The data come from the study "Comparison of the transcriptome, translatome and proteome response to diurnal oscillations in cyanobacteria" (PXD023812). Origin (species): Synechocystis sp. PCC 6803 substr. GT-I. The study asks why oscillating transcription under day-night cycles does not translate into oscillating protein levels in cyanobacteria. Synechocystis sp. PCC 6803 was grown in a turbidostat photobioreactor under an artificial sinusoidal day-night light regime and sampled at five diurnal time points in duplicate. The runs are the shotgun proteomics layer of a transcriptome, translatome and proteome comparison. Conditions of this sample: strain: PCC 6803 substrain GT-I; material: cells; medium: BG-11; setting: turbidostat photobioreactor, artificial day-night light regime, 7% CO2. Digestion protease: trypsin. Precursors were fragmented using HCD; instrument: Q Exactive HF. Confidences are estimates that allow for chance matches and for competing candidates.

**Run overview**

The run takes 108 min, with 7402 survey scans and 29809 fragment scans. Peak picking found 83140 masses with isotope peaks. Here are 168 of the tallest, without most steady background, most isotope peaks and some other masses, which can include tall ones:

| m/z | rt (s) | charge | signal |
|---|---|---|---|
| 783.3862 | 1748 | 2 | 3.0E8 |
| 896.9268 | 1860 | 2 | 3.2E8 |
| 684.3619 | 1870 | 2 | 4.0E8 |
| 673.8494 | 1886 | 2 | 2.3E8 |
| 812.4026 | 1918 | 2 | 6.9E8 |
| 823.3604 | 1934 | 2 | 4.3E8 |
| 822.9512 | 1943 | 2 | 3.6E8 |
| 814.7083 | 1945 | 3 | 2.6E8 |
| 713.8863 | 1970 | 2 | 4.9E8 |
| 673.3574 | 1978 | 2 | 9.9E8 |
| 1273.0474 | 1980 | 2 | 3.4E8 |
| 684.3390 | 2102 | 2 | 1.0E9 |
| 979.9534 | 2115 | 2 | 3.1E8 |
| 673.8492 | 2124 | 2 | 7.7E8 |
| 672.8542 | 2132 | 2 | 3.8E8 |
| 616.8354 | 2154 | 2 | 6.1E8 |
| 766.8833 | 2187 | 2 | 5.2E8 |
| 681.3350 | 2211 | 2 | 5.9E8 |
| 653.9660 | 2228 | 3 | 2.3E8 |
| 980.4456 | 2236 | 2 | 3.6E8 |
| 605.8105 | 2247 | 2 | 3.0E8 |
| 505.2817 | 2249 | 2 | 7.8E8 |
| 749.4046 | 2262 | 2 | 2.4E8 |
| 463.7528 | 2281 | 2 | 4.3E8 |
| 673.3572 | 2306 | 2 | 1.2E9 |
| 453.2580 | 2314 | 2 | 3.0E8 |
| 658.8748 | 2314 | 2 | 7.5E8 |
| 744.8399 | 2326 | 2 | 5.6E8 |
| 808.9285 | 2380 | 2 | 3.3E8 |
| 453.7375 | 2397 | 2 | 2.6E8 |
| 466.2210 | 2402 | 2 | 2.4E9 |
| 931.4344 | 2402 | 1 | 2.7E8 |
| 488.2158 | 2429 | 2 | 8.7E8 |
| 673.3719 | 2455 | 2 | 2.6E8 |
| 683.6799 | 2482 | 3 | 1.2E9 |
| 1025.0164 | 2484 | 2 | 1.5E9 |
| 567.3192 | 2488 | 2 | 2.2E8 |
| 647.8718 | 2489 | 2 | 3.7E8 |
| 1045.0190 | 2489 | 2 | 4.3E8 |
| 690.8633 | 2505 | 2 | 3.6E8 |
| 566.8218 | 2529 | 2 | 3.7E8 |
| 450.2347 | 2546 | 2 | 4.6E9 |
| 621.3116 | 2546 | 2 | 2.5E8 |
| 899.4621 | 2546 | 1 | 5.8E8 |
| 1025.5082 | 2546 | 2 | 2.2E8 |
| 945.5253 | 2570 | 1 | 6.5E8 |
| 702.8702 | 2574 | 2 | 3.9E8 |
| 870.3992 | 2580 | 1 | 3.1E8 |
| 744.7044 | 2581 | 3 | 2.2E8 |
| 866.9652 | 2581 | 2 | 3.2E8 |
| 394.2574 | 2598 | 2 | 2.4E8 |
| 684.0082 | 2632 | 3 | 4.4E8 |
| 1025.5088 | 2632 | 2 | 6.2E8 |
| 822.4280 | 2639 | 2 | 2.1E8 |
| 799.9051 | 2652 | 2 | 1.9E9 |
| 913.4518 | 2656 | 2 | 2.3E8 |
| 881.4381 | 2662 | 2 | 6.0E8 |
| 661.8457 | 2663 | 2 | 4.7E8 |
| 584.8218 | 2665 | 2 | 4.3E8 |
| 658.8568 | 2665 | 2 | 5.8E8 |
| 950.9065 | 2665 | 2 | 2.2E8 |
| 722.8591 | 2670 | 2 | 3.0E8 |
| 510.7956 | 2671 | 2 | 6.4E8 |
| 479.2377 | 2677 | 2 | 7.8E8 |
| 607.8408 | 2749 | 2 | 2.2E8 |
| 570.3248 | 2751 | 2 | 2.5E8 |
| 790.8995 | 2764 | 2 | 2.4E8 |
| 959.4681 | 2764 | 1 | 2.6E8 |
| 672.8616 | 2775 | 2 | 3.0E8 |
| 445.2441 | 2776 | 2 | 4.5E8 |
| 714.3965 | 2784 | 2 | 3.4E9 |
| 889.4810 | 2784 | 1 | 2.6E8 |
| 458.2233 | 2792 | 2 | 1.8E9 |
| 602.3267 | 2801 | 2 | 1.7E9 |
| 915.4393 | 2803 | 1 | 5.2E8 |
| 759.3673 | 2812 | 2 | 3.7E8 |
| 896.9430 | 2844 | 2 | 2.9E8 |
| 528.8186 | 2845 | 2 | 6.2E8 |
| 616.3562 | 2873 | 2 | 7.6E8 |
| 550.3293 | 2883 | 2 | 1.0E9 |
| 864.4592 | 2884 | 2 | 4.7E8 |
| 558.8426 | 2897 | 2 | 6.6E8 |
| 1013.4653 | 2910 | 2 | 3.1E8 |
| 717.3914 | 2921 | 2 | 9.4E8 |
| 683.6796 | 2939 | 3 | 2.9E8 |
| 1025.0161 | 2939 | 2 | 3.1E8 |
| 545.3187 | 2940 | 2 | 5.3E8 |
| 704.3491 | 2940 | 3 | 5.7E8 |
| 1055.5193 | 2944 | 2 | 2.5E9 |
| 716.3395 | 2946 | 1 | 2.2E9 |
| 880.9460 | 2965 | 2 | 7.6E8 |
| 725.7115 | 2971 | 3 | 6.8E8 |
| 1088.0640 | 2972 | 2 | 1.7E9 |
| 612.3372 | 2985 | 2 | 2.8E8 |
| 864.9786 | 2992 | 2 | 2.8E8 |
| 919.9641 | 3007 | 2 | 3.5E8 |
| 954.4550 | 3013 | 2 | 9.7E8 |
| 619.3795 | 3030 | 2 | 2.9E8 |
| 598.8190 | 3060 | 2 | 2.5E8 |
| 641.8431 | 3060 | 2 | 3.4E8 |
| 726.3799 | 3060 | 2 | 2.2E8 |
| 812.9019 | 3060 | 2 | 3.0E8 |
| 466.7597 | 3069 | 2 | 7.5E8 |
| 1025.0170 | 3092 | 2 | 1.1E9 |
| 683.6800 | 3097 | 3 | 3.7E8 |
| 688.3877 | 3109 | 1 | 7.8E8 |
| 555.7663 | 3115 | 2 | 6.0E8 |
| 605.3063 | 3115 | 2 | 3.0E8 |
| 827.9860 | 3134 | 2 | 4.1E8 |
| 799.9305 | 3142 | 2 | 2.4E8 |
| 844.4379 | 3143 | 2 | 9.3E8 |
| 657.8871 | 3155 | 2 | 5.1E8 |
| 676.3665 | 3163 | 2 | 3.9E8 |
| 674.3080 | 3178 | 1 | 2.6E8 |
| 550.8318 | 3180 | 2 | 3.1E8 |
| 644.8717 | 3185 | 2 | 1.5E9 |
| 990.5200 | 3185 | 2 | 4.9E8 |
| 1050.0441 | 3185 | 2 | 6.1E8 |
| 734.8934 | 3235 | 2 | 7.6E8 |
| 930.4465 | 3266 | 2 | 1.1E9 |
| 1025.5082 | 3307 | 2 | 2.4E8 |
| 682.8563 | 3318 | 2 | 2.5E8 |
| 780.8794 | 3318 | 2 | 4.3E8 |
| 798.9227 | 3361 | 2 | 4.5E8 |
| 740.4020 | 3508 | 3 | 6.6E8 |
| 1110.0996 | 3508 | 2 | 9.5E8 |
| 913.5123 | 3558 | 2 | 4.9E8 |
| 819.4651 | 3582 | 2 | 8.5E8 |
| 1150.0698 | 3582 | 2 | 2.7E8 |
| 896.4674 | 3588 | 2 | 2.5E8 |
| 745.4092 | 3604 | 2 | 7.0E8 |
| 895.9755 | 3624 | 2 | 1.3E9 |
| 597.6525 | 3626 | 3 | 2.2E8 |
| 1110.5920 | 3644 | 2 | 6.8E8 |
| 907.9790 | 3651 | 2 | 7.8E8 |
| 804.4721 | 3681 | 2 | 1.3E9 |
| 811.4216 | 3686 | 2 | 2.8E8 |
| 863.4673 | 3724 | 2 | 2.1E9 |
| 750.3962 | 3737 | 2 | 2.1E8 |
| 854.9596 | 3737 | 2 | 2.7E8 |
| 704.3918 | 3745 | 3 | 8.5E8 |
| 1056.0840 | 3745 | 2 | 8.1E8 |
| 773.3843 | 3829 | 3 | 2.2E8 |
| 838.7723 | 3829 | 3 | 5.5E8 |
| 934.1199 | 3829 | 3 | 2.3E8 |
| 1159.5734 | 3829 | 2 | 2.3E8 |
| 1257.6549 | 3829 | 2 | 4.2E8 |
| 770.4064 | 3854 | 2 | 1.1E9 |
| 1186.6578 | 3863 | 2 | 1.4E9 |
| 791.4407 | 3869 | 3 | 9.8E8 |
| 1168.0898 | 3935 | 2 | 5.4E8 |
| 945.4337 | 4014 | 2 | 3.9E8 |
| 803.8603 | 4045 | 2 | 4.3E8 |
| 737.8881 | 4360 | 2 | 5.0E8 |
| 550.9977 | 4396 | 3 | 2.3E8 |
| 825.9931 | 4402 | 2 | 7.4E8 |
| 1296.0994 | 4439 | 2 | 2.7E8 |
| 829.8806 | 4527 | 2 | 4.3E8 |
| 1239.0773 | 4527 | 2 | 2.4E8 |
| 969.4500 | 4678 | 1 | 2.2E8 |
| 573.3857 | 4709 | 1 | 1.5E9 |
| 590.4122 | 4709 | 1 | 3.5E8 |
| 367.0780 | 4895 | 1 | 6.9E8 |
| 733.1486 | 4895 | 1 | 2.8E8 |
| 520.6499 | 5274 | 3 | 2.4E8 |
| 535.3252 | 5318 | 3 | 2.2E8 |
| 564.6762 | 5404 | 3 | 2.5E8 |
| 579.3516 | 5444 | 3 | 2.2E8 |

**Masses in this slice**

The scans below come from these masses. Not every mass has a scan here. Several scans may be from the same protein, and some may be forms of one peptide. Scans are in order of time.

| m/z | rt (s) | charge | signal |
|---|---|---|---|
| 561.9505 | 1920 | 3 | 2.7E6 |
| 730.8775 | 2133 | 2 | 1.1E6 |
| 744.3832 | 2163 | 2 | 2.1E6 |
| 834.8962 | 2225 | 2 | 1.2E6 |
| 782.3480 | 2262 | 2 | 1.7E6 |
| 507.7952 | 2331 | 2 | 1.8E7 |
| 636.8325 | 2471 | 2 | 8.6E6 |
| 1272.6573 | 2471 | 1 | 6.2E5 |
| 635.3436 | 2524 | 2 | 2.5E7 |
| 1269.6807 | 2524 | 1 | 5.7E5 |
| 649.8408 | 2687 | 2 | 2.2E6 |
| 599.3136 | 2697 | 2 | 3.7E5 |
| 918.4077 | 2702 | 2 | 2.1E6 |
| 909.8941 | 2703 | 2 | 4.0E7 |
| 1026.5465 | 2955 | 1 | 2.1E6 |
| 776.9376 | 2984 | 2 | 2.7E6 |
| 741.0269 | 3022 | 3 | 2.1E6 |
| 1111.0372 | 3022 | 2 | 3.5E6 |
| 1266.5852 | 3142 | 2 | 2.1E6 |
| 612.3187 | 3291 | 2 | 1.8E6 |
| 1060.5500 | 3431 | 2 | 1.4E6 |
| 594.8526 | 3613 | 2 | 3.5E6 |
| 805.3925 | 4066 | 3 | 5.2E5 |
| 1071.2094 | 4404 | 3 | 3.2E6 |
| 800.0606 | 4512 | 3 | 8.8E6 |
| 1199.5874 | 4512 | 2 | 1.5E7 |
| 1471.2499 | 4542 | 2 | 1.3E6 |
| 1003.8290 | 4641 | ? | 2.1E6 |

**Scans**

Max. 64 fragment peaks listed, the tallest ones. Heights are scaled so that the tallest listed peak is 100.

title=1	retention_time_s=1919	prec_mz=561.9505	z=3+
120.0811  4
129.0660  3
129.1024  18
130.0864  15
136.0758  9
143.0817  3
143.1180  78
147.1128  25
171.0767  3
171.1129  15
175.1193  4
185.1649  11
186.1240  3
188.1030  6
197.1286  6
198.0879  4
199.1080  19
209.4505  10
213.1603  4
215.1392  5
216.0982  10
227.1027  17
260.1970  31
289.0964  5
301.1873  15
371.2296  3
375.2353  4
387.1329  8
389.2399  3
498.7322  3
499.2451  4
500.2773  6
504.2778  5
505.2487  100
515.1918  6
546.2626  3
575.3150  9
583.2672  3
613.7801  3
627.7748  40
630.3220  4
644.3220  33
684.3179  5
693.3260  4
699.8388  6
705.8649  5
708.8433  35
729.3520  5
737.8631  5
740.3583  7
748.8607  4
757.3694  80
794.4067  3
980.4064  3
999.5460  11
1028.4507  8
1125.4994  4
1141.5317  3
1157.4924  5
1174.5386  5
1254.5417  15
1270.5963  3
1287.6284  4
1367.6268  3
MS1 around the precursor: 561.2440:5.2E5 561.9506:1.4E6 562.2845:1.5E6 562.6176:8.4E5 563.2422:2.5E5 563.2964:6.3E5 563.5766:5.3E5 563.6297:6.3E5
Leading candidate: GLPEC(cam)QPDRLEEIK, almost certain, 99%
Source protein: Glycine--tRNA ligase beta subunit (glyS, Q55690)
Ions assigned: y12+++ = 505.25; y12++ = 757.37; a2 = 143.12; y11++ = 708.84; y10++ = 644.32; y2 = 260.20; y1 = 147.11; internal-PE-CO = 199.11; y1-H2O = 129.10; internal-PE = 227.10; y1-NH3 = 130.09; b2 = 171.11; y8 = 999.55; internal-PEC(cam) = 387.13; internal-PDRLEE = 740.36; internal-PEC(cam)Q = 515.19; y11-H2O++ = 699.84; y8++ = 500.28; internal-C(cam)Q = 289.10; y10 = 1287.63; y12-NH3++ = 748.86; y3-H2O = 371.23; y3 = 389.24

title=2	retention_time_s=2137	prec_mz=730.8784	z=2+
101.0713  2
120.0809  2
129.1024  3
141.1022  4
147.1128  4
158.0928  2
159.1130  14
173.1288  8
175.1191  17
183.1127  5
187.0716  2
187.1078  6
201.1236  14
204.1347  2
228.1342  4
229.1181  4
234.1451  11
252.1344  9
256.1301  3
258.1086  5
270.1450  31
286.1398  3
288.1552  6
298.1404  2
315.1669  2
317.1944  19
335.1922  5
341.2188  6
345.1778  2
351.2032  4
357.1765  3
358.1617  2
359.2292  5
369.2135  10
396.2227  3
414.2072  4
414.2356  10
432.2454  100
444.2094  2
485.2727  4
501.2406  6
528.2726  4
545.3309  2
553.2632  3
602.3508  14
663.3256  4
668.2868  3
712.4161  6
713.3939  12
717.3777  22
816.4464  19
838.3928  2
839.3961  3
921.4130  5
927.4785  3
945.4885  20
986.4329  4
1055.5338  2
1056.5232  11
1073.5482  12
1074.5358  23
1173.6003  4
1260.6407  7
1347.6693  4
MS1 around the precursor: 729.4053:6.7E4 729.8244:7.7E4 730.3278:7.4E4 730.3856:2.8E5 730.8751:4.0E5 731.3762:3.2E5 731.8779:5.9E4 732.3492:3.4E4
Leading candidate: LSSVQ(deam)EVDGIPTSK, almost certain, 98%
Source protein: Protein MrgA (mrgA, P73321)
Ions assigned: y4 = 432.25; b3-H2O = 270.15; y10 = 1074.54; y7 = 717.38; y9 = 945.49; y8 = 816.45; b2 = 201.12; y6 = 602.35; internal-SV-CO = 159.11; y10-H2O = 1056.52; y2 = 234.15; b4-H2O = 369.21; y4-H2O = 414.24; a2 = 173.13; y12 = 1260.64; internal-SV = 187.11; b3 = 288.16; b2-H2O = 183.11; y3 = 335.19; internal-VQ(deam) = 229.12; y13 = 1347.67; y11 = 1173.60; y1 = 147.11; internal-DGI = 286.14; y1-H2O = 129.10; y9-H2O = 927.48; internal-VQ(deam)E = 358.16; y5 = 545.33

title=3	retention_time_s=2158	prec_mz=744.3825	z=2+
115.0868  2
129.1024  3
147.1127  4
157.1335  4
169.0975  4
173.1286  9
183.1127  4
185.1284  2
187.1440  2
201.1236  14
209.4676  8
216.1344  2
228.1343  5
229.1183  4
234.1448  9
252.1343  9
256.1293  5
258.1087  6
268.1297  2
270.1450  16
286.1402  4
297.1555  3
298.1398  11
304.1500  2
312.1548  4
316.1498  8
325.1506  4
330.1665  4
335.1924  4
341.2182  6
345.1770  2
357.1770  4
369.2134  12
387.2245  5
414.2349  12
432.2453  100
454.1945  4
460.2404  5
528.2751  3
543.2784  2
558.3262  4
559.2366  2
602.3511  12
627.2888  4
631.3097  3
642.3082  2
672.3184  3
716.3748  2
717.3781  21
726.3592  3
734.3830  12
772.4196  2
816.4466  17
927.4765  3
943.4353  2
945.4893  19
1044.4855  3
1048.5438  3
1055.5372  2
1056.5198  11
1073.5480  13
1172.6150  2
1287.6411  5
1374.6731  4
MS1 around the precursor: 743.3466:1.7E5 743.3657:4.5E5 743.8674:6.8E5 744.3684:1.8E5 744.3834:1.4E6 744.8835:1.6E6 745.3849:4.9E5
Relative to scan 2, this peptide measures about 27.01 Da heavier. The peaks in common include that scan's y1, y2, y3, y4, y6, y7, y8 and y9. Shifted by that mass: scan 2's y12 to 1287.64, y13 to 1374.67.
Leading candidate: LSS(fo)VQEVDGIPTSK, highly likely, 90%
Source protein: Protein MrgA (mrgA, P73321)
Ions assigned: y4 = 432.25; y7 = 717.38; y9 = 945.49; y8 = 816.45; b2 = 201.12; y10 = 1073.55; internal-GIPT = 369.21; y6 = 602.35; y4-H2O = 414.23; b3-H2O = 298.14; b10 = 1056.52; y2 = 234.14; a2 = 173.13; b3 = 316.15; internal-QE = 258.11; internal-VQ = 228.13; y12 = 1287.64; b2-H2O = 183.11; y3 = 335.19; y13 = 1374.67; internal-VQE = 357.18; y1 = 147.11; internal-EV = 229.12; internal-DGI = 286.14; y10-H2O++ = 528.28; y1-H2O = 129.10; y9-H2O = 927.48; b6 = 672.32; y10-H2O = 1055.54; y2-H2O = 216.13; b5 = 543.28; y11 = 1172.62; b9 = 943.44

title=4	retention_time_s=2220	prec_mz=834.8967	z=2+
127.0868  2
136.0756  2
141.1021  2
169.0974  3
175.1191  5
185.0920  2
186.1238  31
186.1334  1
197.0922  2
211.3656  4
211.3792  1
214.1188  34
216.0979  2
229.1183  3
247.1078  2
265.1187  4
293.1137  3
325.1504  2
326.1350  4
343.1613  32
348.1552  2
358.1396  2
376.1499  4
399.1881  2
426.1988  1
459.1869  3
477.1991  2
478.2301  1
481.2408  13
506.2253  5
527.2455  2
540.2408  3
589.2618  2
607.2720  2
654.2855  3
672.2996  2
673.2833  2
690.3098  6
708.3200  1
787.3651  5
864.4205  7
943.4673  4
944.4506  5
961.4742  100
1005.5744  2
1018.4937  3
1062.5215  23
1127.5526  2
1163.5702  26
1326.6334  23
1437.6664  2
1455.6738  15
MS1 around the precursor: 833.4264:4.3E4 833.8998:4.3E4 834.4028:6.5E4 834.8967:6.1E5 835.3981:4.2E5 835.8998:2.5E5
Leading candidate: NVEYTTPPLNSYDR, almost certain, 99%
Source protein: Slr0990 protein (slr0990, P74515)
Ions assigned: y8 = 961.47; b2 = 214.12; b3 = 343.16; a2 = 186.12; y10 = 1163.57; y9 = 1062.52; y11 = 1326.63; y12 = 1455.67; y8++ = 481.24; y7 = 864.42; b6-H2O = 690.31; b4 = 506.23; b7-H2O = 787.37; y1 = 175.12; y8-NH3 = 944.45; y8-H2O = 943.47; internal-YT = 265.12; b3-NH3 = 326.14; y4 = 540.24; internal-VE = 229.12; internal-EY = 293.11; y5 = 654.29; immonium Y = 136.08; y12-H2O = 1437.67; b5-H2O = 589.26; b5 = 607.27; b2-NH3 = 197.09; internal-YT-H2O = 247.11; b3-H2O = 325.15; a4 = 478.23; b6 = 708.32

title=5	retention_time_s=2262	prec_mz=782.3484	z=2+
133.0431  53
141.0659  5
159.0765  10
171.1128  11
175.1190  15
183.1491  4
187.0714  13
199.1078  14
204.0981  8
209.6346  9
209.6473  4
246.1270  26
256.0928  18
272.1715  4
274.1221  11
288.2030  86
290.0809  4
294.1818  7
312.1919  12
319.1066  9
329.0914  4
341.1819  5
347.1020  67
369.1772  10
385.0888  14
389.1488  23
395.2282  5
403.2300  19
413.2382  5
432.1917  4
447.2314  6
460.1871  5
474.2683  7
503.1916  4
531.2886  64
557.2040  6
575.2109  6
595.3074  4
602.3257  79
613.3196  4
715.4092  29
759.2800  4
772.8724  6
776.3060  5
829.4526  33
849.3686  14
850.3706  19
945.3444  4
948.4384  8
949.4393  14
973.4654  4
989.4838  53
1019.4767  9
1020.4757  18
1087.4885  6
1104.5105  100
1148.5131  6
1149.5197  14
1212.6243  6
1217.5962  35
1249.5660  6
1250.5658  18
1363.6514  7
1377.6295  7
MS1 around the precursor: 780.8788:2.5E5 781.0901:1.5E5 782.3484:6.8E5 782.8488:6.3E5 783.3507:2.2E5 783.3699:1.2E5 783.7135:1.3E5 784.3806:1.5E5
Leading candidate: GEC(cam)LDC(cam)NLAGADLR, almost certain, 99%
Source protein: Uncharacterized protein slr0516 (slr0516, Q55837)
Ions assigned: y10 = 1104.51; y2 = 288.20; y6 = 602.33; b3 = 347.10; y5 = 531.29; immonium C(cam) = 133.04; y9 = 989.48; y11 = 1217.60; y8 = 829.45; y7 = 715.41; internal-C(cam)L-CO = 246.13; internal-C(cam)LD = 389.15; y3 = 403.23; y1 = 175.12; b2 = 187.07; internal-C(cam)L = 274.12; a2 = 159.08; a3 = 319.11; y4 = 474.27; y12 = 1377.63; b5-H2O = 557.20; y10-NH3 = 1087.49; b5 = 575.21; b4 = 460.19; b3-H2O = 329.09; internal-LDC(cam)N = 503.19; internal-EC(cam) = 290.08; b8-NH3 = 945.34; a4 = 432.19

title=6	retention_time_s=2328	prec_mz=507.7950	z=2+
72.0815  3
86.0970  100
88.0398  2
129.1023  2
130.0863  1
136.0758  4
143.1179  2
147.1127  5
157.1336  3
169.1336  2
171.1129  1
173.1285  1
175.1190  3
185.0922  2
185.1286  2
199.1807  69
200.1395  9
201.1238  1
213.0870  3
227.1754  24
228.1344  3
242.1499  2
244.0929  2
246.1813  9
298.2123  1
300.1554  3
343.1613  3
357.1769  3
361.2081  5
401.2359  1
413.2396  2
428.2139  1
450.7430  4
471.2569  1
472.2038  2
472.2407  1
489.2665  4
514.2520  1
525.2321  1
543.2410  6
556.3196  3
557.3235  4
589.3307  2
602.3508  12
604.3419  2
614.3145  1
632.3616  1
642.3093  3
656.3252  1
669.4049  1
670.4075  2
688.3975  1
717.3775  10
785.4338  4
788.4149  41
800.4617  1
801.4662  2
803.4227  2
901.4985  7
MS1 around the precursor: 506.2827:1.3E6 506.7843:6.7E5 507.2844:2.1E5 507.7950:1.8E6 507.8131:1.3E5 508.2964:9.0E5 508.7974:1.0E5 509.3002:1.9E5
Leading candidate: LLADLQDVK, almost certain, 99%
Source protein: Glycine--tRNA ligase beta subunit (glyS, Q55690)
Ions assigned: immonium L/I = 86.10; a2 = 199.18; y7 = 788.41; b2 = 227.18; y5 = 602.35; y6 = 717.38; y2 = 246.18; y8 = 901.50; y3 = 361.21; y1 = 147.11; y4 = 489.27; internal-DLQ = 357.18; internal-LAD = 300.16; internal-QDV = 343.16; internal-LA-CO = 157.13; immonium V = 72.08; y1-H2O = 129.10; internal-QD = 244.09; internal-DLQD = 472.20; internal-LA = 185.13; internal-LQ = 242.15; immonium D = 88.04; b4 = 413.24; y4-NH3 = 472.24; b3 = 298.21; y1-NH3 = 130.09; internal-ADLQ = 428.21; y4-H2O = 471.26

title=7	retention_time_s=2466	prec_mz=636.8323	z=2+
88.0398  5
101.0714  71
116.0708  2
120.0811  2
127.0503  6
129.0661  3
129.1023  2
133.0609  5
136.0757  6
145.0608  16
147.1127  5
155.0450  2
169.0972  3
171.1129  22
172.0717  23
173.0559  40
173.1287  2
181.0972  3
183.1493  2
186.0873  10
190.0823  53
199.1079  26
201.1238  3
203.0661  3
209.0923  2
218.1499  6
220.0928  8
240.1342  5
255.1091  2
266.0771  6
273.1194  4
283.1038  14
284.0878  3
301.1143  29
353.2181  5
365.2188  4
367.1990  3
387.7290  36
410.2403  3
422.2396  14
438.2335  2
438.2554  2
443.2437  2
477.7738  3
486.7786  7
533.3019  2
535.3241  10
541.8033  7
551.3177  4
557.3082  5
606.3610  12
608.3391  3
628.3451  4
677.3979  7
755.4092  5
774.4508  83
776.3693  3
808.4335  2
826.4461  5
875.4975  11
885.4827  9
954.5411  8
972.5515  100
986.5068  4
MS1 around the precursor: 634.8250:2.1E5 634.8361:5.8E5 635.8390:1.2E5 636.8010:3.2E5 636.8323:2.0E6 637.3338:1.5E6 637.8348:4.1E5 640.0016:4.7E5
Leading candidate: DGQPTPAALGFAK, almost certain, 99%
Source protein: Glycine--tRNA ligase beta subunit (glyS, Q55690)
Ions assigned: y10 = 972.55; y8 = 774.45; immonium Q = 101.07; b2 = 173.06; y8++ = 387.73; b3 = 301.11; internal-PT = 199.11; internal-LG = 171.11; a2 = 145.06; b3-H2O = 283.10; y4 = 422.24; y6 = 606.36; y9 = 875.50; y5 = 535.32; internal-GQ = 186.09; y10-H2O = 954.54; y10++ = 486.78; y7 = 677.40; y11-H2O++ = 541.80; y2 = 218.15; internal-PAALGF = 557.31; internal-PAA = 240.13; a1 = 88.04; y1 = 147.11; internal-PAAL = 353.22; a3 = 273.12; internal-PTPAAL = 551.32; y3 = 365.22; b3-NH3 = 284.09; internal-PT-H2O = 181.10; internal-PA = 169.10; internal-PAALG = 410.24; y10-H2O++ = 477.77; y2-NH3 = 201.12; internal-PTPA = 367.20; immonium F = 120.08; internal-PTPAA = 438.23; y9++ = 438.26; y1-H2O = 129.10; b2-H2O = 155.05

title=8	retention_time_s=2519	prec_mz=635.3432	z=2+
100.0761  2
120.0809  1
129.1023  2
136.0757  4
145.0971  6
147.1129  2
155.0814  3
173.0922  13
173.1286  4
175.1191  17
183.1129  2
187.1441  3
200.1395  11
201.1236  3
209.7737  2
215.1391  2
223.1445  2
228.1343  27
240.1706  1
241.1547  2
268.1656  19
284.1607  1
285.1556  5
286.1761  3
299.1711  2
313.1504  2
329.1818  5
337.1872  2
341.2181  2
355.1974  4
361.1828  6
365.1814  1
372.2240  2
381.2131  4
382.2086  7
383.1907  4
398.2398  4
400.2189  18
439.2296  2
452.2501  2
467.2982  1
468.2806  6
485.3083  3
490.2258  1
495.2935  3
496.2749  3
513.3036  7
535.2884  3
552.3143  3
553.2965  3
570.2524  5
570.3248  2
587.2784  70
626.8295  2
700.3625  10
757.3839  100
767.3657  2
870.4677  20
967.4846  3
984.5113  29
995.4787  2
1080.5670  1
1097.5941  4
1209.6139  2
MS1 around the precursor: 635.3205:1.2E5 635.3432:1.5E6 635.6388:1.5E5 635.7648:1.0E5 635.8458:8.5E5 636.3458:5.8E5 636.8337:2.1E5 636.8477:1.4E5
Leading candidate: ATINIGIPEADR, almost certain, 99%
Source protein: Protein MrgA (mrgA, P73321)
Ions assigned: y7 = 757.38; y5 = 587.28; y9 = 984.51; internal-IN = 228.13; y8 = 870.47; b3-H2O = 268.17; b4 = 400.22; y1 = 175.12; b2 = 173.09; internal-IN-CO = 200.14; y6 = 700.36; b4-H2O = 382.21; b5 = 513.30; y3 = 361.18; a2 = 145.10; internal-NIG = 285.16; y5-NH3 = 570.25; internal-TIN = 329.18; b4-NH3 = 383.19; internal-INIG = 398.24; y10 = 1097.59; b5-NH3 = 496.27; a5 = 485.31; b6-H2O = 552.31; internal-TI-CO = 187.14; b3 = 286.18; y9-NH3 = 967.48; b2-H2O = 155.08; b5-H2O = 495.29; b6-NH3 = 553.30; internal-INI = 341.22; internal-TI = 215.14; a4 = 372.22; b6 = 570.32; precursor-NH3++ = 626.83; y4 = 490.23; y10-NH3 = 1080.57

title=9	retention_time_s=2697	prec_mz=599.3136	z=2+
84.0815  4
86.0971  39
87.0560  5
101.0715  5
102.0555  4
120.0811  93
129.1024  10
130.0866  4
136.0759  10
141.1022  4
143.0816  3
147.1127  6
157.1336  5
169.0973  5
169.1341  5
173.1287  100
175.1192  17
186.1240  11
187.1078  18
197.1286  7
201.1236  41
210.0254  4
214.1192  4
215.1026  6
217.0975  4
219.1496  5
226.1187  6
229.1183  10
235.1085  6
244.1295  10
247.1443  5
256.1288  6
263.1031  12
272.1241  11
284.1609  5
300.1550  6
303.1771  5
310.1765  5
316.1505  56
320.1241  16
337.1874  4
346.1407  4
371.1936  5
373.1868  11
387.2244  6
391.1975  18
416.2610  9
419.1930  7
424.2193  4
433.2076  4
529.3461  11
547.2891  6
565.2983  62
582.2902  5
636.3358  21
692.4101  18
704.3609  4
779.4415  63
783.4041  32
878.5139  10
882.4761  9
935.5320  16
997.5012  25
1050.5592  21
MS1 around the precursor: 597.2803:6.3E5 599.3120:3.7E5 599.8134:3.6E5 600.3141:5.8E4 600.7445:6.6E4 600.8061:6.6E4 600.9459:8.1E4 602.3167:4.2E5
Leading candidate: SLDVFAPGTYK, almost certain, 99%
Source protein: Protein MrgA (mrgA, P73321)
Ions assigned: a2 = 173.13; immonium F = 120.08; y5 = 565.30; b3 = 316.15; b2 = 201.12; immonium L/I = 86.10; y7 = 783.40; y9 = 997.50; y6 = 636.34; internal-DV-CO = 187.11; internal-FAPG = 373.19; y1-H2O = 129.10; immonium Y = 136.08; internal-LD = 229.12; y8 = 882.48; internal-PGTY = 419.19; internal-DV = 215.10; internal-APG = 226.12; y5-H2O = 547.29; y1 = 147.11; internal-PGT = 256.13; y2 = 310.18; internal-VF = 247.14; internal-VF-CO = 219.15; internal-AP = 169.10; immonium K-NH3 = 84.08; internal-AP-CO = 141.10; internal-DVFA = 433.21; y1-NH3 = 130.09

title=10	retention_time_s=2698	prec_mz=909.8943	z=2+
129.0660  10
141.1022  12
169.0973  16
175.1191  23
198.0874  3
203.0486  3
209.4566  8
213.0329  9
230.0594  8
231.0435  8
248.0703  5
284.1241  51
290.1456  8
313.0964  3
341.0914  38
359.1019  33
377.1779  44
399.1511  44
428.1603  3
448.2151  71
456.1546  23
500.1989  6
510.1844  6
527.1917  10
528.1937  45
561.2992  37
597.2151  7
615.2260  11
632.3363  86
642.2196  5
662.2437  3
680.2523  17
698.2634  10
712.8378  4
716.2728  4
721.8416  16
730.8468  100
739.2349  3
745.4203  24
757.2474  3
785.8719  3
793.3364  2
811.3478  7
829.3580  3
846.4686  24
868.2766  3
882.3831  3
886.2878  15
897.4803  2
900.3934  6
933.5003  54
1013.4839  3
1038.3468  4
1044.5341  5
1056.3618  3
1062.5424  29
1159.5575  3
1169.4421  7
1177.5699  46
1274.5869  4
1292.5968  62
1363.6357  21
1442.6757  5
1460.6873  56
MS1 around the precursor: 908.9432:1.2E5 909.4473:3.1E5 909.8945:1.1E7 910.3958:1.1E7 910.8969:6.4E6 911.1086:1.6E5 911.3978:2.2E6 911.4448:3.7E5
Leading candidate: C(pyrocam)SQPADDESTIALASDR, more likely than not, 75%
Source protein: Protein MrgA (mrgA, P73321), if the peptide is right
Ions assigned: y14++ = 730.85; y6 = 632.34; y4 = 448.22; y12 = 1292.60; y14 = 1460.69; y9 = 933.50; internal-PAD = 284.12; y11 = 1177.57; internal-PADDE = 528.19; internal-PADD = 399.15; y3 = 377.18; b3-H2O = 341.09; y5 = 561.30; b3 = 359.10; y10 = 1062.54; y7 = 745.42; y8 = 846.47; b4 = 456.15; y1 = 175.12; y13 = 1363.64; y14-H2O++ = 721.84; internal-PA = 169.10; b8 = 886.29; internal-PA-CO = 141.10; internal-PADDES = 615.23; b5 = 527.19; b2-H2O = 213.03; b2 = 231.04; y2 = 290.15; b11-H2O = 1169.44; y14-H2O = 1442.68; b6 = 642.22; y10-H2O = 1044.53; y12-H2O = 1274.59; b10-H2O = 1056.36; b7 = 757.25; a4 = 428.16; y15-H2O++ = 785.87; b8-H2O = 868.28; y11-H2O = 1159.56; a2 = 203.05; b7-H2O = 739.23

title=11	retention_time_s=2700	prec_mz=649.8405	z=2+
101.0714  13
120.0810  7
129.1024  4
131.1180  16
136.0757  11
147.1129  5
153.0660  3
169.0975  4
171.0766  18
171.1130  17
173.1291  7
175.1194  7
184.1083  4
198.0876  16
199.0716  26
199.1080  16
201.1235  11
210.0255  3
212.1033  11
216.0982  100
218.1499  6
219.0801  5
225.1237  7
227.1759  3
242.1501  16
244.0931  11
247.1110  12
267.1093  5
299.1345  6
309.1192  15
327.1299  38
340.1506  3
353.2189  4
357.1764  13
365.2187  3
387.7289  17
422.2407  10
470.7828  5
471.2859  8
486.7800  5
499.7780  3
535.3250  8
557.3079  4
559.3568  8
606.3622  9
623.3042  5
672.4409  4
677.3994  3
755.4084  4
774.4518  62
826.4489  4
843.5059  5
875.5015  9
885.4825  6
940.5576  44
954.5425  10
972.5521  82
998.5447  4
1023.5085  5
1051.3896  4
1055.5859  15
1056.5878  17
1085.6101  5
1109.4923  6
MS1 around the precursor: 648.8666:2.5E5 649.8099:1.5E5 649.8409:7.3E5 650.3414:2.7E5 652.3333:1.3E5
Relative to scan 7, this peptide measures about 26.02 Da heavier. Recurring here: that scan's y5, y6, y7, y8, y8++, y9, y10 and y10++. Moved by the same mass: scan 7's b2 to 199.07, b3 to 327.13.
Leading candidate: (+26)-DGQPTPAALGFAK, more likely than not, 80%
Source protein: Glycine--tRNA ligase beta subunit (glyS, Q55690), if the peptide is right
Ions assigned: y10 = 972.55; y8 = 774.45; b3 = 327.13; b2 = 199.07; a2 = 171.08; y8++ = 387.73; internal-LG = 171.11; internal-PT = 199.11; internal-ALG = 242.15; b3-H2O = 309.12; immonium Q = 101.07; y2-NH3 = 201.12; y4 = 422.24; y10-H2O = 954.54; y6 = 606.36; y9 = 875.50; y5 = 535.33; immonium F = 120.08; a3 = 299.13; y2 = 218.15; y10++ = 486.78; y1 = 147.11; internal-PAALGF = 557.31; y1-H2O = 129.10; internal-PA = 169.10; internal-PAAL = 353.22; y3 = 365.22; y7 = 677.40

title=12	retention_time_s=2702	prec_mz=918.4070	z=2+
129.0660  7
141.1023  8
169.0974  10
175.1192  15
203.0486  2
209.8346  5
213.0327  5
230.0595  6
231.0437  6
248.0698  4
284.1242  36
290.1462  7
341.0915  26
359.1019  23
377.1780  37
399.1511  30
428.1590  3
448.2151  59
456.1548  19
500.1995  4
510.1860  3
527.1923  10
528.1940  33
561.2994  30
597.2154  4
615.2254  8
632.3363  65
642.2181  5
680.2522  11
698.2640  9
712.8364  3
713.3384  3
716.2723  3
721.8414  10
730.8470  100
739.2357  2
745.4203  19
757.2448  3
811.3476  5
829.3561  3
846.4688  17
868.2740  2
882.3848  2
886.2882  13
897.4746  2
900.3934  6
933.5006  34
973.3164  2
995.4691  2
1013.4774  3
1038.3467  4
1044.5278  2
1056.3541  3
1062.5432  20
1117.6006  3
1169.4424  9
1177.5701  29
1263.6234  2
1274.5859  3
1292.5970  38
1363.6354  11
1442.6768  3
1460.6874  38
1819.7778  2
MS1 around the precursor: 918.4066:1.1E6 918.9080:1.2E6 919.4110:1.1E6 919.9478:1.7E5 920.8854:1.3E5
Leading candidate: C(cam)SQPADDESTIALASDR, almost certain, 99%
Source protein: Protein MrgA (mrgA, P73321)
Ions assigned: y14++ = 730.85; y6 = 632.34; y4 = 448.22; y14 = 1460.69; y12 = 1292.60; y3 = 377.18; internal-PAD = 284.12; y9 = 933.50; internal-PADDE = 528.19; y5 = 561.30; internal-PADD = 399.15; y11 = 1177.57; b3-NH3 = 359.10; y10 = 1062.54; b4-NH3 = 456.15; y7 = 745.42; y8 = 846.47; y1 = 175.12; b8-NH3 = 886.29; y13 = 1363.64; y14-H2O++ = 721.84; b5-NH3 = 527.19; internal-PA = 169.10; internal-PADDES = 615.23; internal-PA-CO = 141.10; y2 = 290.15; b2-H2O = 230.06; b6-NH3 = 642.22; b2 = 248.07; b7-NH3 = 757.24; y14-H2O = 1442.68; y12-H2O = 1274.59; y10-H2O = 1044.53; b9-NH3 = 973.32

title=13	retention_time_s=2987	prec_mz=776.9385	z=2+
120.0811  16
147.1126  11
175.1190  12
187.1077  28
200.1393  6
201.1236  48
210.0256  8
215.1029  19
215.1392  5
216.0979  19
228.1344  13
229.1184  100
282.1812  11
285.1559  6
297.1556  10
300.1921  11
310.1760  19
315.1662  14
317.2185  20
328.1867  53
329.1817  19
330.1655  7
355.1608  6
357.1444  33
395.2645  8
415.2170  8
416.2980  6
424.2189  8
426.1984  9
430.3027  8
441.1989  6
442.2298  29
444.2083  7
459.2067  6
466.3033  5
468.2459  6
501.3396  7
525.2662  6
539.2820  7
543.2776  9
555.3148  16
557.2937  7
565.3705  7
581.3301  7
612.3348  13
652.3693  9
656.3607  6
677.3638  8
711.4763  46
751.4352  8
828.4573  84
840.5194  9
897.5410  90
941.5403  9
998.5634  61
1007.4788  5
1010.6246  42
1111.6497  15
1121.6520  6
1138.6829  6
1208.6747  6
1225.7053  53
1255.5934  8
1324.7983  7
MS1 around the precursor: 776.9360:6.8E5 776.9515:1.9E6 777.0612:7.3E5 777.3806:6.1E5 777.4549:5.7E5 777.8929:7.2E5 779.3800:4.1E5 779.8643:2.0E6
Leading candidate: (ac)-ATINIGIPEADRIK, almost certain, 99%
Source protein: Protein MrgA (mrgA, P73321)
Ions assigned: y7 = 828.46; y9 = 998.56; b3 = 328.19; b4 = 442.23; a2 = 187.11; b2 = 215.10; internal-TIN = 329.18; b3-H2O = 310.18; b5 = 555.31; y10 = 1111.65; b6 = 612.33; a3 = 300.19; y1 = 147.11; y8 = 941.54; b4-H2O = 424.22; y3 = 416.30; internal-NIG = 285.16; y11-NH3 = 1208.67

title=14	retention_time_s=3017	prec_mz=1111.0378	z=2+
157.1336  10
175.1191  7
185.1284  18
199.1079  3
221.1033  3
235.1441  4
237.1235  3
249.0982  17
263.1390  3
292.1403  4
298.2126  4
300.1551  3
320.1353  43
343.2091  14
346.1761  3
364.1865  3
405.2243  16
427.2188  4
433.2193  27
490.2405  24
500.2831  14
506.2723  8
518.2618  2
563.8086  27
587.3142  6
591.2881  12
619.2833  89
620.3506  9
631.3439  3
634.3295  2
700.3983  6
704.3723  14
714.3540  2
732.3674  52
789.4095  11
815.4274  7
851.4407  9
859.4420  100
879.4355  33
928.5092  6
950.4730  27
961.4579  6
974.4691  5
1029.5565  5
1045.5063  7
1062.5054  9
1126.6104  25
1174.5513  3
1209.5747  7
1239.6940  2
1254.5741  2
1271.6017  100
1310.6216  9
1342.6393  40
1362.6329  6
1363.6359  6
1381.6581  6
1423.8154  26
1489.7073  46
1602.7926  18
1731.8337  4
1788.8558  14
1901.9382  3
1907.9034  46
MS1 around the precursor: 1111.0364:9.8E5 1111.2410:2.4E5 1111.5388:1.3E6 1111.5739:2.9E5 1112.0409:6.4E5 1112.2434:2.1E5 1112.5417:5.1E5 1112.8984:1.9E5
Leading candidate: (pyro)-QHALGEIFAPEADPQQYPAR, almost certain, 99%
Source protein: 6-phosphogluconolactonase (pgl, P74618)
Ions assigned: y7 = 859.44; y11 = 1271.60; b6 = 619.28; b7 = 732.37; y13 = 1489.71; b3 = 320.14; y12 = 1342.64; b8 = 879.44; b9 = 950.47; b4 = 433.22; b5 = 490.24; y14 = 1602.79; internal-AL = 185.13; b2 = 249.10; a4 = 405.22; y16 = 1788.86; a7 = 704.37; y3 = 343.21; a6 = 591.29; internal-AL-CO = 157.13; a8 = 851.44; y4 = 506.27; y9 = 1045.51; y1 = 175.12; b13 isotope = 1363.64; b13 = 1362.63; y8 = 974.47; y15 = 1731.83; a3 = 292.14; y10 = 1174.55; y17 = 1901.94; a2 = 221.10; internal-LGE = 300.16; b7-H2O = 714.35; y5 = 634.33; y11-NH3 = 1254.57

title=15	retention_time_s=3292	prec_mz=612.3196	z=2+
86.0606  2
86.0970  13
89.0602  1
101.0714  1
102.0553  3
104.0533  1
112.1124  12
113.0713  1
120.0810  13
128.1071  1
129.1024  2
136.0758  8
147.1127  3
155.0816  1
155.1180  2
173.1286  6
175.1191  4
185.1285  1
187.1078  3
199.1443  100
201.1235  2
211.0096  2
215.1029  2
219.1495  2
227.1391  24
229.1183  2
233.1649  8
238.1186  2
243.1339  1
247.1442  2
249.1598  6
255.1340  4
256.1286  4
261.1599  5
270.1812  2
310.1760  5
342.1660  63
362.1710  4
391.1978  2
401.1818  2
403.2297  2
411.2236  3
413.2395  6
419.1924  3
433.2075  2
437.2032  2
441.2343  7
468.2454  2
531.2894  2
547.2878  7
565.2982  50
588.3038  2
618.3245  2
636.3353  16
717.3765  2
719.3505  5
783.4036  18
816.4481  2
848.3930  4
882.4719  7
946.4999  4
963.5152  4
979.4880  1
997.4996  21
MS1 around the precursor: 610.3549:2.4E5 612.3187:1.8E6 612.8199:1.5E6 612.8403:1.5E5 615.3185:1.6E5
Relative to scan 9, this peptide measures about 26.01 Da heavier. The peaks in common include scan 9's y1, y2, y5, y6, y7, y8 and y9. Moved by the same mass: scan 9's b2 to 227.14, b3 to 342.17.
Leading candidate: (+26)-SLDVFAPGTYK, highly likely, 85%
Source protein: Protein MrgA (mrgA, P73321)
Ions assigned: a2 = 199.14; b3 = 342.17; y5 = 565.30; b2 = 227.14; y9 = 997.50; y7 = 783.40; y6 = 636.34; immonium L/I = 86.10; immonium F = 120.08; immonium Y = 136.08; b4 = 441.23; y8 = 882.47; y5-H2O = 547.29; a4 = 413.24; y2 = 310.18; internal-DVF = 362.17; internal-PGT = 256.13; internal-PGTY = 419.19; y3 = 411.22; y1 = 147.11; internal-DV-CO = 187.11; y1-H2O = 129.10; internal-PGT-H2O = 238.12; internal-DVFA = 433.21; internal-VF-CO = 219.15; y6-H2O = 618.32; internal-LD-CO = 201.12; internal-DV = 215.10; y4 = 468.25; a1 = 86.06; internal-VF = 247.14; b5 = 588.30; internal-LD = 229.12; internal-PG = 155.08; y9-H2O = 979.49

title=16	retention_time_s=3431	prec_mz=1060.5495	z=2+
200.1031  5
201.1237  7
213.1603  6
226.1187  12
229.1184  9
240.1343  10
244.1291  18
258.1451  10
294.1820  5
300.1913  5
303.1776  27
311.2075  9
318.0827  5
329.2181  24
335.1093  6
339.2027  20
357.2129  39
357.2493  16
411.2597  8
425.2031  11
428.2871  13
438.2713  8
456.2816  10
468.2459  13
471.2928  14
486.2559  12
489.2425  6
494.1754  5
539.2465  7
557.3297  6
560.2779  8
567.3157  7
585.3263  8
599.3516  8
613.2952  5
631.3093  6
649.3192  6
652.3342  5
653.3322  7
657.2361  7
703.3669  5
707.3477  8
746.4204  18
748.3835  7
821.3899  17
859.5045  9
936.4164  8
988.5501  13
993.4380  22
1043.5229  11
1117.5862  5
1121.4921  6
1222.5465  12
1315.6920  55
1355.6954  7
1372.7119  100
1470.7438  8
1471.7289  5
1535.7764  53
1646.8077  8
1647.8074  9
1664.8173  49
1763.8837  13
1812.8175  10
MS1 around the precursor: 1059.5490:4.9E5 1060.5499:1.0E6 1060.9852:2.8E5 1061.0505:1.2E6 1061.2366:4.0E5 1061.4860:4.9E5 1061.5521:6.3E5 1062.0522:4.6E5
Leading candidate: VGSLVEYGPTEEIFQNPLK, almost certain, 99%
Source protein: Phosphate import ATP-binding protein PstB 2 (pstB2, Q55195)
Ions assigned: y12 = 1372.71; y11 = 1315.69; y13 = 1535.78; y14 = 1664.82; b4 = 357.21; a4 = 329.22; b4-H2O = 339.20; y6 = 746.42; b3 = 244.13; y3 = 357.25; y4 = 471.29; a5 = 428.29; y8 = 988.55; b3-H2O = 226.12; internal-GSL-H2O = 240.13; b5 = 456.28; internal-GSL = 258.15; y7 = 859.50; y14-H2O isotope = 1647.81; internal-VE = 229.12; y5 = 599.35; b5-H2O = 438.27; y14-H2O = 1646.81; b6 = 585.33; b6-H2O = 567.32; y12-NH3 = 1355.70; internal-SL = 201.12; b7 = 748.38; a6 = 557.33; internal-LV = 213.16; internal-SLV = 300.19; y9 = 1117.59

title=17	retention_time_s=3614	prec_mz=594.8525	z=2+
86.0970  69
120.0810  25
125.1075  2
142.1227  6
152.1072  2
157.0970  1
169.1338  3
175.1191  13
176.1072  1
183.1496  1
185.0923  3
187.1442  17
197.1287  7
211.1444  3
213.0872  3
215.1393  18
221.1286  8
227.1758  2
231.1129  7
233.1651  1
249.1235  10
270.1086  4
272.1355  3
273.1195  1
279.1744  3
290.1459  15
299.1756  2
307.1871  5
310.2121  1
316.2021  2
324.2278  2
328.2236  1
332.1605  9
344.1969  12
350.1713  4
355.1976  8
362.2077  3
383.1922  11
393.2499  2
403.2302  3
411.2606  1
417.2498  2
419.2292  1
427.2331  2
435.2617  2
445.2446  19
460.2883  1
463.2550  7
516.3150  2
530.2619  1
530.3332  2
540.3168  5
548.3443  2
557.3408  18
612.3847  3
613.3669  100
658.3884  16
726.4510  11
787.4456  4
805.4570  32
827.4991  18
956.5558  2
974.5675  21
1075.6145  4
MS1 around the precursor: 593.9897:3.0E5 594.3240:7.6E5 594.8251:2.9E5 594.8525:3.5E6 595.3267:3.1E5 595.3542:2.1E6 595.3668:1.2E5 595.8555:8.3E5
Leading candidate: LTFTIPLIN(deam)R, almost certain, 99%
Source protein: 6-phosphogluconolactonase (pgl, P74618)
Ions assigned: y5 = 613.37; immonium L/I = 86.10; immonium F = 120.08; y8 = 974.57; b4-H2O = 445.24; b2 = 215.14; y7 = 827.50; a2 = 187.14; y2 = 290.15; y1 = 175.12; b3-H2O = 344.20; y6 = 726.45; internal-TF = 249.12; internal-TFT-H2O = 332.16; internal-TF-CO = 221.13; b2-H2O = 197.13; internal-TF-H2O = 231.11; b4 = 463.26; y5++ = 307.19; internal-TFT = 350.17; y9 = 1075.61; internal-IP = 211.14; y3 = 403.23; b3 = 362.21; y2-H2O = 272.14; y4 = 516.32; a4 = 435.26; internal-IPL = 324.23; y8-H2O = 956.56; internal-LI = 227.18; internal-IP-CO = 183.15; y2-NH3 = 273.12

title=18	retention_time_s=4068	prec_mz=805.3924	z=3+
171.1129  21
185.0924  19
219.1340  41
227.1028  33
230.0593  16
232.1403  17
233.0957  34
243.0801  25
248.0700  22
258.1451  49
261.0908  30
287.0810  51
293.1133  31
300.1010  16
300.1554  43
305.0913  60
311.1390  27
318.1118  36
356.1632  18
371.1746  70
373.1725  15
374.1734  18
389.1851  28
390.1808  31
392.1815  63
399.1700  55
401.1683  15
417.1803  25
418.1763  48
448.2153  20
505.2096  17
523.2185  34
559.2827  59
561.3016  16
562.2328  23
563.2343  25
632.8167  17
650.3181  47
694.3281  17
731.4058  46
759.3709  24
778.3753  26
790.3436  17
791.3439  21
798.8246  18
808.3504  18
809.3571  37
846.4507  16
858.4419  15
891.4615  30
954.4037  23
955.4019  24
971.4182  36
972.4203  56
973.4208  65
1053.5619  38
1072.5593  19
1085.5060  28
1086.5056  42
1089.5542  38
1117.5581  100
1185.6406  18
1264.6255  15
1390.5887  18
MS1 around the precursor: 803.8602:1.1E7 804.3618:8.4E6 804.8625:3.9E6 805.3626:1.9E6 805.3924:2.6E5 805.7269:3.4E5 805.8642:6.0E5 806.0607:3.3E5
Leading candidate: ADLVTQMVYEFPELQGIM(ox)GEK, highly likely, 90%
Source protein: Glycine--tRNA ligase beta subunit (glyS, Q55690)
Ions assigned: y10 = 1117.56; internal-VYE = 392.18; y10++ = 559.28; y2-H2O = 258.15; y6 = 650.32; b3 = 300.16; y10-CH4SO = 1053.56; y8 = 891.46; y7 = 778.38; b7 = 759.37; internal-EFP-H2O = 356.16; internal-EFP = 374.17; y11++ = 632.82; y11 = 1264.63; b8 = 858.44
Probable co-eluting peptide: EMGVYLDYIC(cam)SGLS, charge 2, m/z 803.86; its peaks: y2 = 219.13; b2 = 261.09; b3 = 318.11; b4 = 417.18; y5 = 523.22; b7 = 808.35; b8 = 971.42

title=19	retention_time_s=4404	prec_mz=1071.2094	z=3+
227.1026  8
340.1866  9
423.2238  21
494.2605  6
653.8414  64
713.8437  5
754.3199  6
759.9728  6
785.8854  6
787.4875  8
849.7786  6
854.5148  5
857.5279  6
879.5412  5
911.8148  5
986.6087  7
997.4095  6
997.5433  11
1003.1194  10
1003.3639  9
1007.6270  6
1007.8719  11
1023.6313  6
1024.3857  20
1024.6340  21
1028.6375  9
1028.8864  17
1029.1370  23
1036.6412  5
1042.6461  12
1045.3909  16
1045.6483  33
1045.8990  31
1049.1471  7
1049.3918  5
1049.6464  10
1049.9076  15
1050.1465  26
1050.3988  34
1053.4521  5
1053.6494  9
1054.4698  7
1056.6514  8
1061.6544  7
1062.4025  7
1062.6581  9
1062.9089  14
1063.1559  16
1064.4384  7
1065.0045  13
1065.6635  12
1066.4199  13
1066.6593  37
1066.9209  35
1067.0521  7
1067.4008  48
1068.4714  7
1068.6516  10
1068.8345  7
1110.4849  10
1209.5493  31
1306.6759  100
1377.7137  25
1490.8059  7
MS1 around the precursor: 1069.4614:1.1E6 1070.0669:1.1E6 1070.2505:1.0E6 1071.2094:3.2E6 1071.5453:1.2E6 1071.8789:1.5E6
Leading candidate: EFWQYGGELVPELTAIAPPDNPLQQIER as its M+1 isotope, highly likely, 90%
Source protein: Slr1429 protein (slr1429, P74538)
Ions assigned: y11 = 1306.68; y11++ = 653.84; b10 = 1209.55; y12 = 1377.71; y8 = 997.54; b9 = 1110.48; internal-PEL = 340.19; y13 = 1490.81; b8 = 997.41; b5 = 754.32

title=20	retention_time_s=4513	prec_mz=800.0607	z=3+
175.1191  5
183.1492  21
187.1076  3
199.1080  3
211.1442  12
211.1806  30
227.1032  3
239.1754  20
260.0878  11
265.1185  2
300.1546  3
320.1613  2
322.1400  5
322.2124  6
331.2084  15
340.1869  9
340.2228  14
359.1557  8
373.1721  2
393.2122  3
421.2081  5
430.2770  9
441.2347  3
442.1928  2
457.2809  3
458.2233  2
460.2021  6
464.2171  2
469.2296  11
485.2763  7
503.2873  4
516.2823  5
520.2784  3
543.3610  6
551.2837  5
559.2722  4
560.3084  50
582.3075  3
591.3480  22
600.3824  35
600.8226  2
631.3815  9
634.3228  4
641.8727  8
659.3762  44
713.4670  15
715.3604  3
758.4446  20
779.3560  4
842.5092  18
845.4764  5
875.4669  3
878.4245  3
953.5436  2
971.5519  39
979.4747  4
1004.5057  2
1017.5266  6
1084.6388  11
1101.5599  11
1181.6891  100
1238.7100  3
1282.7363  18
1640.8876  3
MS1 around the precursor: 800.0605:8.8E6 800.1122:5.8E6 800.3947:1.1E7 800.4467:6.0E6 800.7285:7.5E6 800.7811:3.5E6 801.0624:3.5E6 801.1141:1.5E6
Compared with scan 18, this peptide measures about 16.00 Da lighter. Shared peaks include scan 18's b3. Shifted by that mass, divided by the ion's charge: that scan's y6 to 634.32, y8 to 875.47, y10 to 1101.56, y10++ to 551.28.
Leading candidate: ADLVTQMVYEFPELQGIMGEK, highly likely, 90%
Source protein: Glycine--tRNA ligase beta subunit (glyS, Q55690)
Ions assigned: y10 = 1101.56; y10++ = 551.28; y6 = 634.32; b3 = 300.15; y8 = 875.47; y4 = 464.22; y9 = 1004.51

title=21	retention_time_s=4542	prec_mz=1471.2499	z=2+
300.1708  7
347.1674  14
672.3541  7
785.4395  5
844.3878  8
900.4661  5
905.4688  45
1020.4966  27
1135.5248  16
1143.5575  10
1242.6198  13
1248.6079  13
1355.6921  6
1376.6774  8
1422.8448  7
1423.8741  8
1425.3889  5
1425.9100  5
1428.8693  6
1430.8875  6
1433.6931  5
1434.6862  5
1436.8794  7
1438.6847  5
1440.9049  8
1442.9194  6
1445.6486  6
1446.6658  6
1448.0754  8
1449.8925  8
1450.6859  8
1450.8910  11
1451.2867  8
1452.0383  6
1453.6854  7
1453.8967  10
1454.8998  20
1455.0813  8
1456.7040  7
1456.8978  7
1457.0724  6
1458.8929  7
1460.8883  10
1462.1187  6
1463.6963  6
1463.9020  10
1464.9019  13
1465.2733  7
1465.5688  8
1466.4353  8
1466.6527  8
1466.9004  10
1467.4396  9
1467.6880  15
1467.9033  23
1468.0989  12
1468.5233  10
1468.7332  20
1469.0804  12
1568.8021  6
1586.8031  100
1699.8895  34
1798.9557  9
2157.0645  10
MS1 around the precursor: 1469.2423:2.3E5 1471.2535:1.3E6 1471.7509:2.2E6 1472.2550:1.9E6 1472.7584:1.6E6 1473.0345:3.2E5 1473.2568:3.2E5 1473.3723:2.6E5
Leading candidate: WLVC(cam)LLDDQVLPLQIDN(deam)GSTTLVGDR, almost certain, 99%
Source protein: Glycine--tRNA ligase beta subunit (glyS, Q55690)
Ions assigned: y15 = 1586.80; y9 = 905.47; y16 = 1699.89; y10 = 1020.50; y11 = 1135.52; y3 = 347.17; y12 = 1248.61; b10 = 1242.62; y20 = 2157.06; b9 = 1143.56; y17 = 1798.96; y13 = 1376.68; b5 = 672.35; b2 = 300.17; b11 = 1355.69; y15-H2O = 1568.80; b7 = 900.47; b6 = 785.44

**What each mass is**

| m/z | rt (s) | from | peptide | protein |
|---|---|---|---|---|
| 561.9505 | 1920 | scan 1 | GLPEC(cam)QPDRLEEIK | glyS |
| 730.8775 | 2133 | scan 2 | LSSVQ(deam)EVDGIPTSK | mrgA |
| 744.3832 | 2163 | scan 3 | LSS(fo)VQEVDGIPTSK | mrgA |
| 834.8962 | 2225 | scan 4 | NVEYTTPPLNSYDR | Slr0990 protein (P74515) |
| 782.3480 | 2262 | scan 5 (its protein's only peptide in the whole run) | GEC(cam)LDC(cam)NLAGADLR | slr0516 (rests on one peptide) |
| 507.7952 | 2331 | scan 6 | LLADLQDVK | glyS |
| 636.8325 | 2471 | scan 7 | DGQPTPAALGFAK | glyS |
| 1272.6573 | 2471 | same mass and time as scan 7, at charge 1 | DGQPTPAALGFAK | glyS |
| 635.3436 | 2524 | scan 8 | ATINIGIPEADR | mrgA |
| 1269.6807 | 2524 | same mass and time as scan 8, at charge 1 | ATINIGIPEADR | mrgA |
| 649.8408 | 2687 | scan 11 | (+26)-DGQPTPAALGFAK (uncertain) | glyS, if the peptide is right |
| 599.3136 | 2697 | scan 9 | SLDVFAPGTYK | mrgA |
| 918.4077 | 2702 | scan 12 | C(cam)SQPADDESTIALASDR | mrgA |
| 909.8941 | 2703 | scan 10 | C(pyrocam)SQPADDESTIALASDR (uncertain) | mrgA, if the peptide is right |
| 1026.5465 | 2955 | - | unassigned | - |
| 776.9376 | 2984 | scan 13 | (ac)-ATINIGIPEADRIK | mrgA |
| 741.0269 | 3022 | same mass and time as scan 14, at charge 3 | (pyro)-QHALGEIFAPEADPQQYPAR | pgl |
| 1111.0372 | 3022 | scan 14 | (pyro)-QHALGEIFAPEADPQQYPAR | pgl |
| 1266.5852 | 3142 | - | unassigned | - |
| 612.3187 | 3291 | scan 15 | (+26)-SLDVFAPGTYK | mrgA |
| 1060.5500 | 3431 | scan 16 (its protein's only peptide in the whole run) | VGSLVEYGPTEEIFQNPLK | pstB2 (rests on one peptide) |
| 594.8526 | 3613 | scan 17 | LTFTIPLIN(deam)R | pgl |
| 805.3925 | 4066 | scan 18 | ADLVTQMVYEFPELQGIM(ox)GEK | glyS |
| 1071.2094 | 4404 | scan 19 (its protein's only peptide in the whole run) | EFWQYGGELVPELTAIAPPDNPLQQIER as its M+1 isotope | Slr1429 protein (P74538) (rests on one peptide) |
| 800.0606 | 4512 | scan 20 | ADLVTQMVYEFPELQGIMGEK | glyS |
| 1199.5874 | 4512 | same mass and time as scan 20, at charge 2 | ADLVTQMVYEFPELQGIMGEK | glyS |
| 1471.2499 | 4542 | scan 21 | WLVC(cam)LLDDQVLPLQIDN(deam)GSTTLVGDR | glyS |
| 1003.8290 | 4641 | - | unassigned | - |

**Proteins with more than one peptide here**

- Scans 1, 6, 7, 18, 20 and 21: 5 peptides of Glycine--tRNA ligase beta subunit (glyS, Q55690). These scans cover residues 60-73, 83-95, 162-187, 400-420 and 575-583 of its 722 residues. Scan 11 may belong here too.
- Scans 2, 3, 8, 9, 12, 13 and 15: 5 peptides of Protein MrgA (mrgA, P73321). These scans cover residues 2-15, 73-83, 88-101 and 124-140 of its 156 residues. Scan 10 may belong here too.
- Scans 14 and 17: 2 peptides of 6-phosphogluconolactonase (pgl, P74618). These scans cover residues 176-185 and 199-218 of its 240 residues.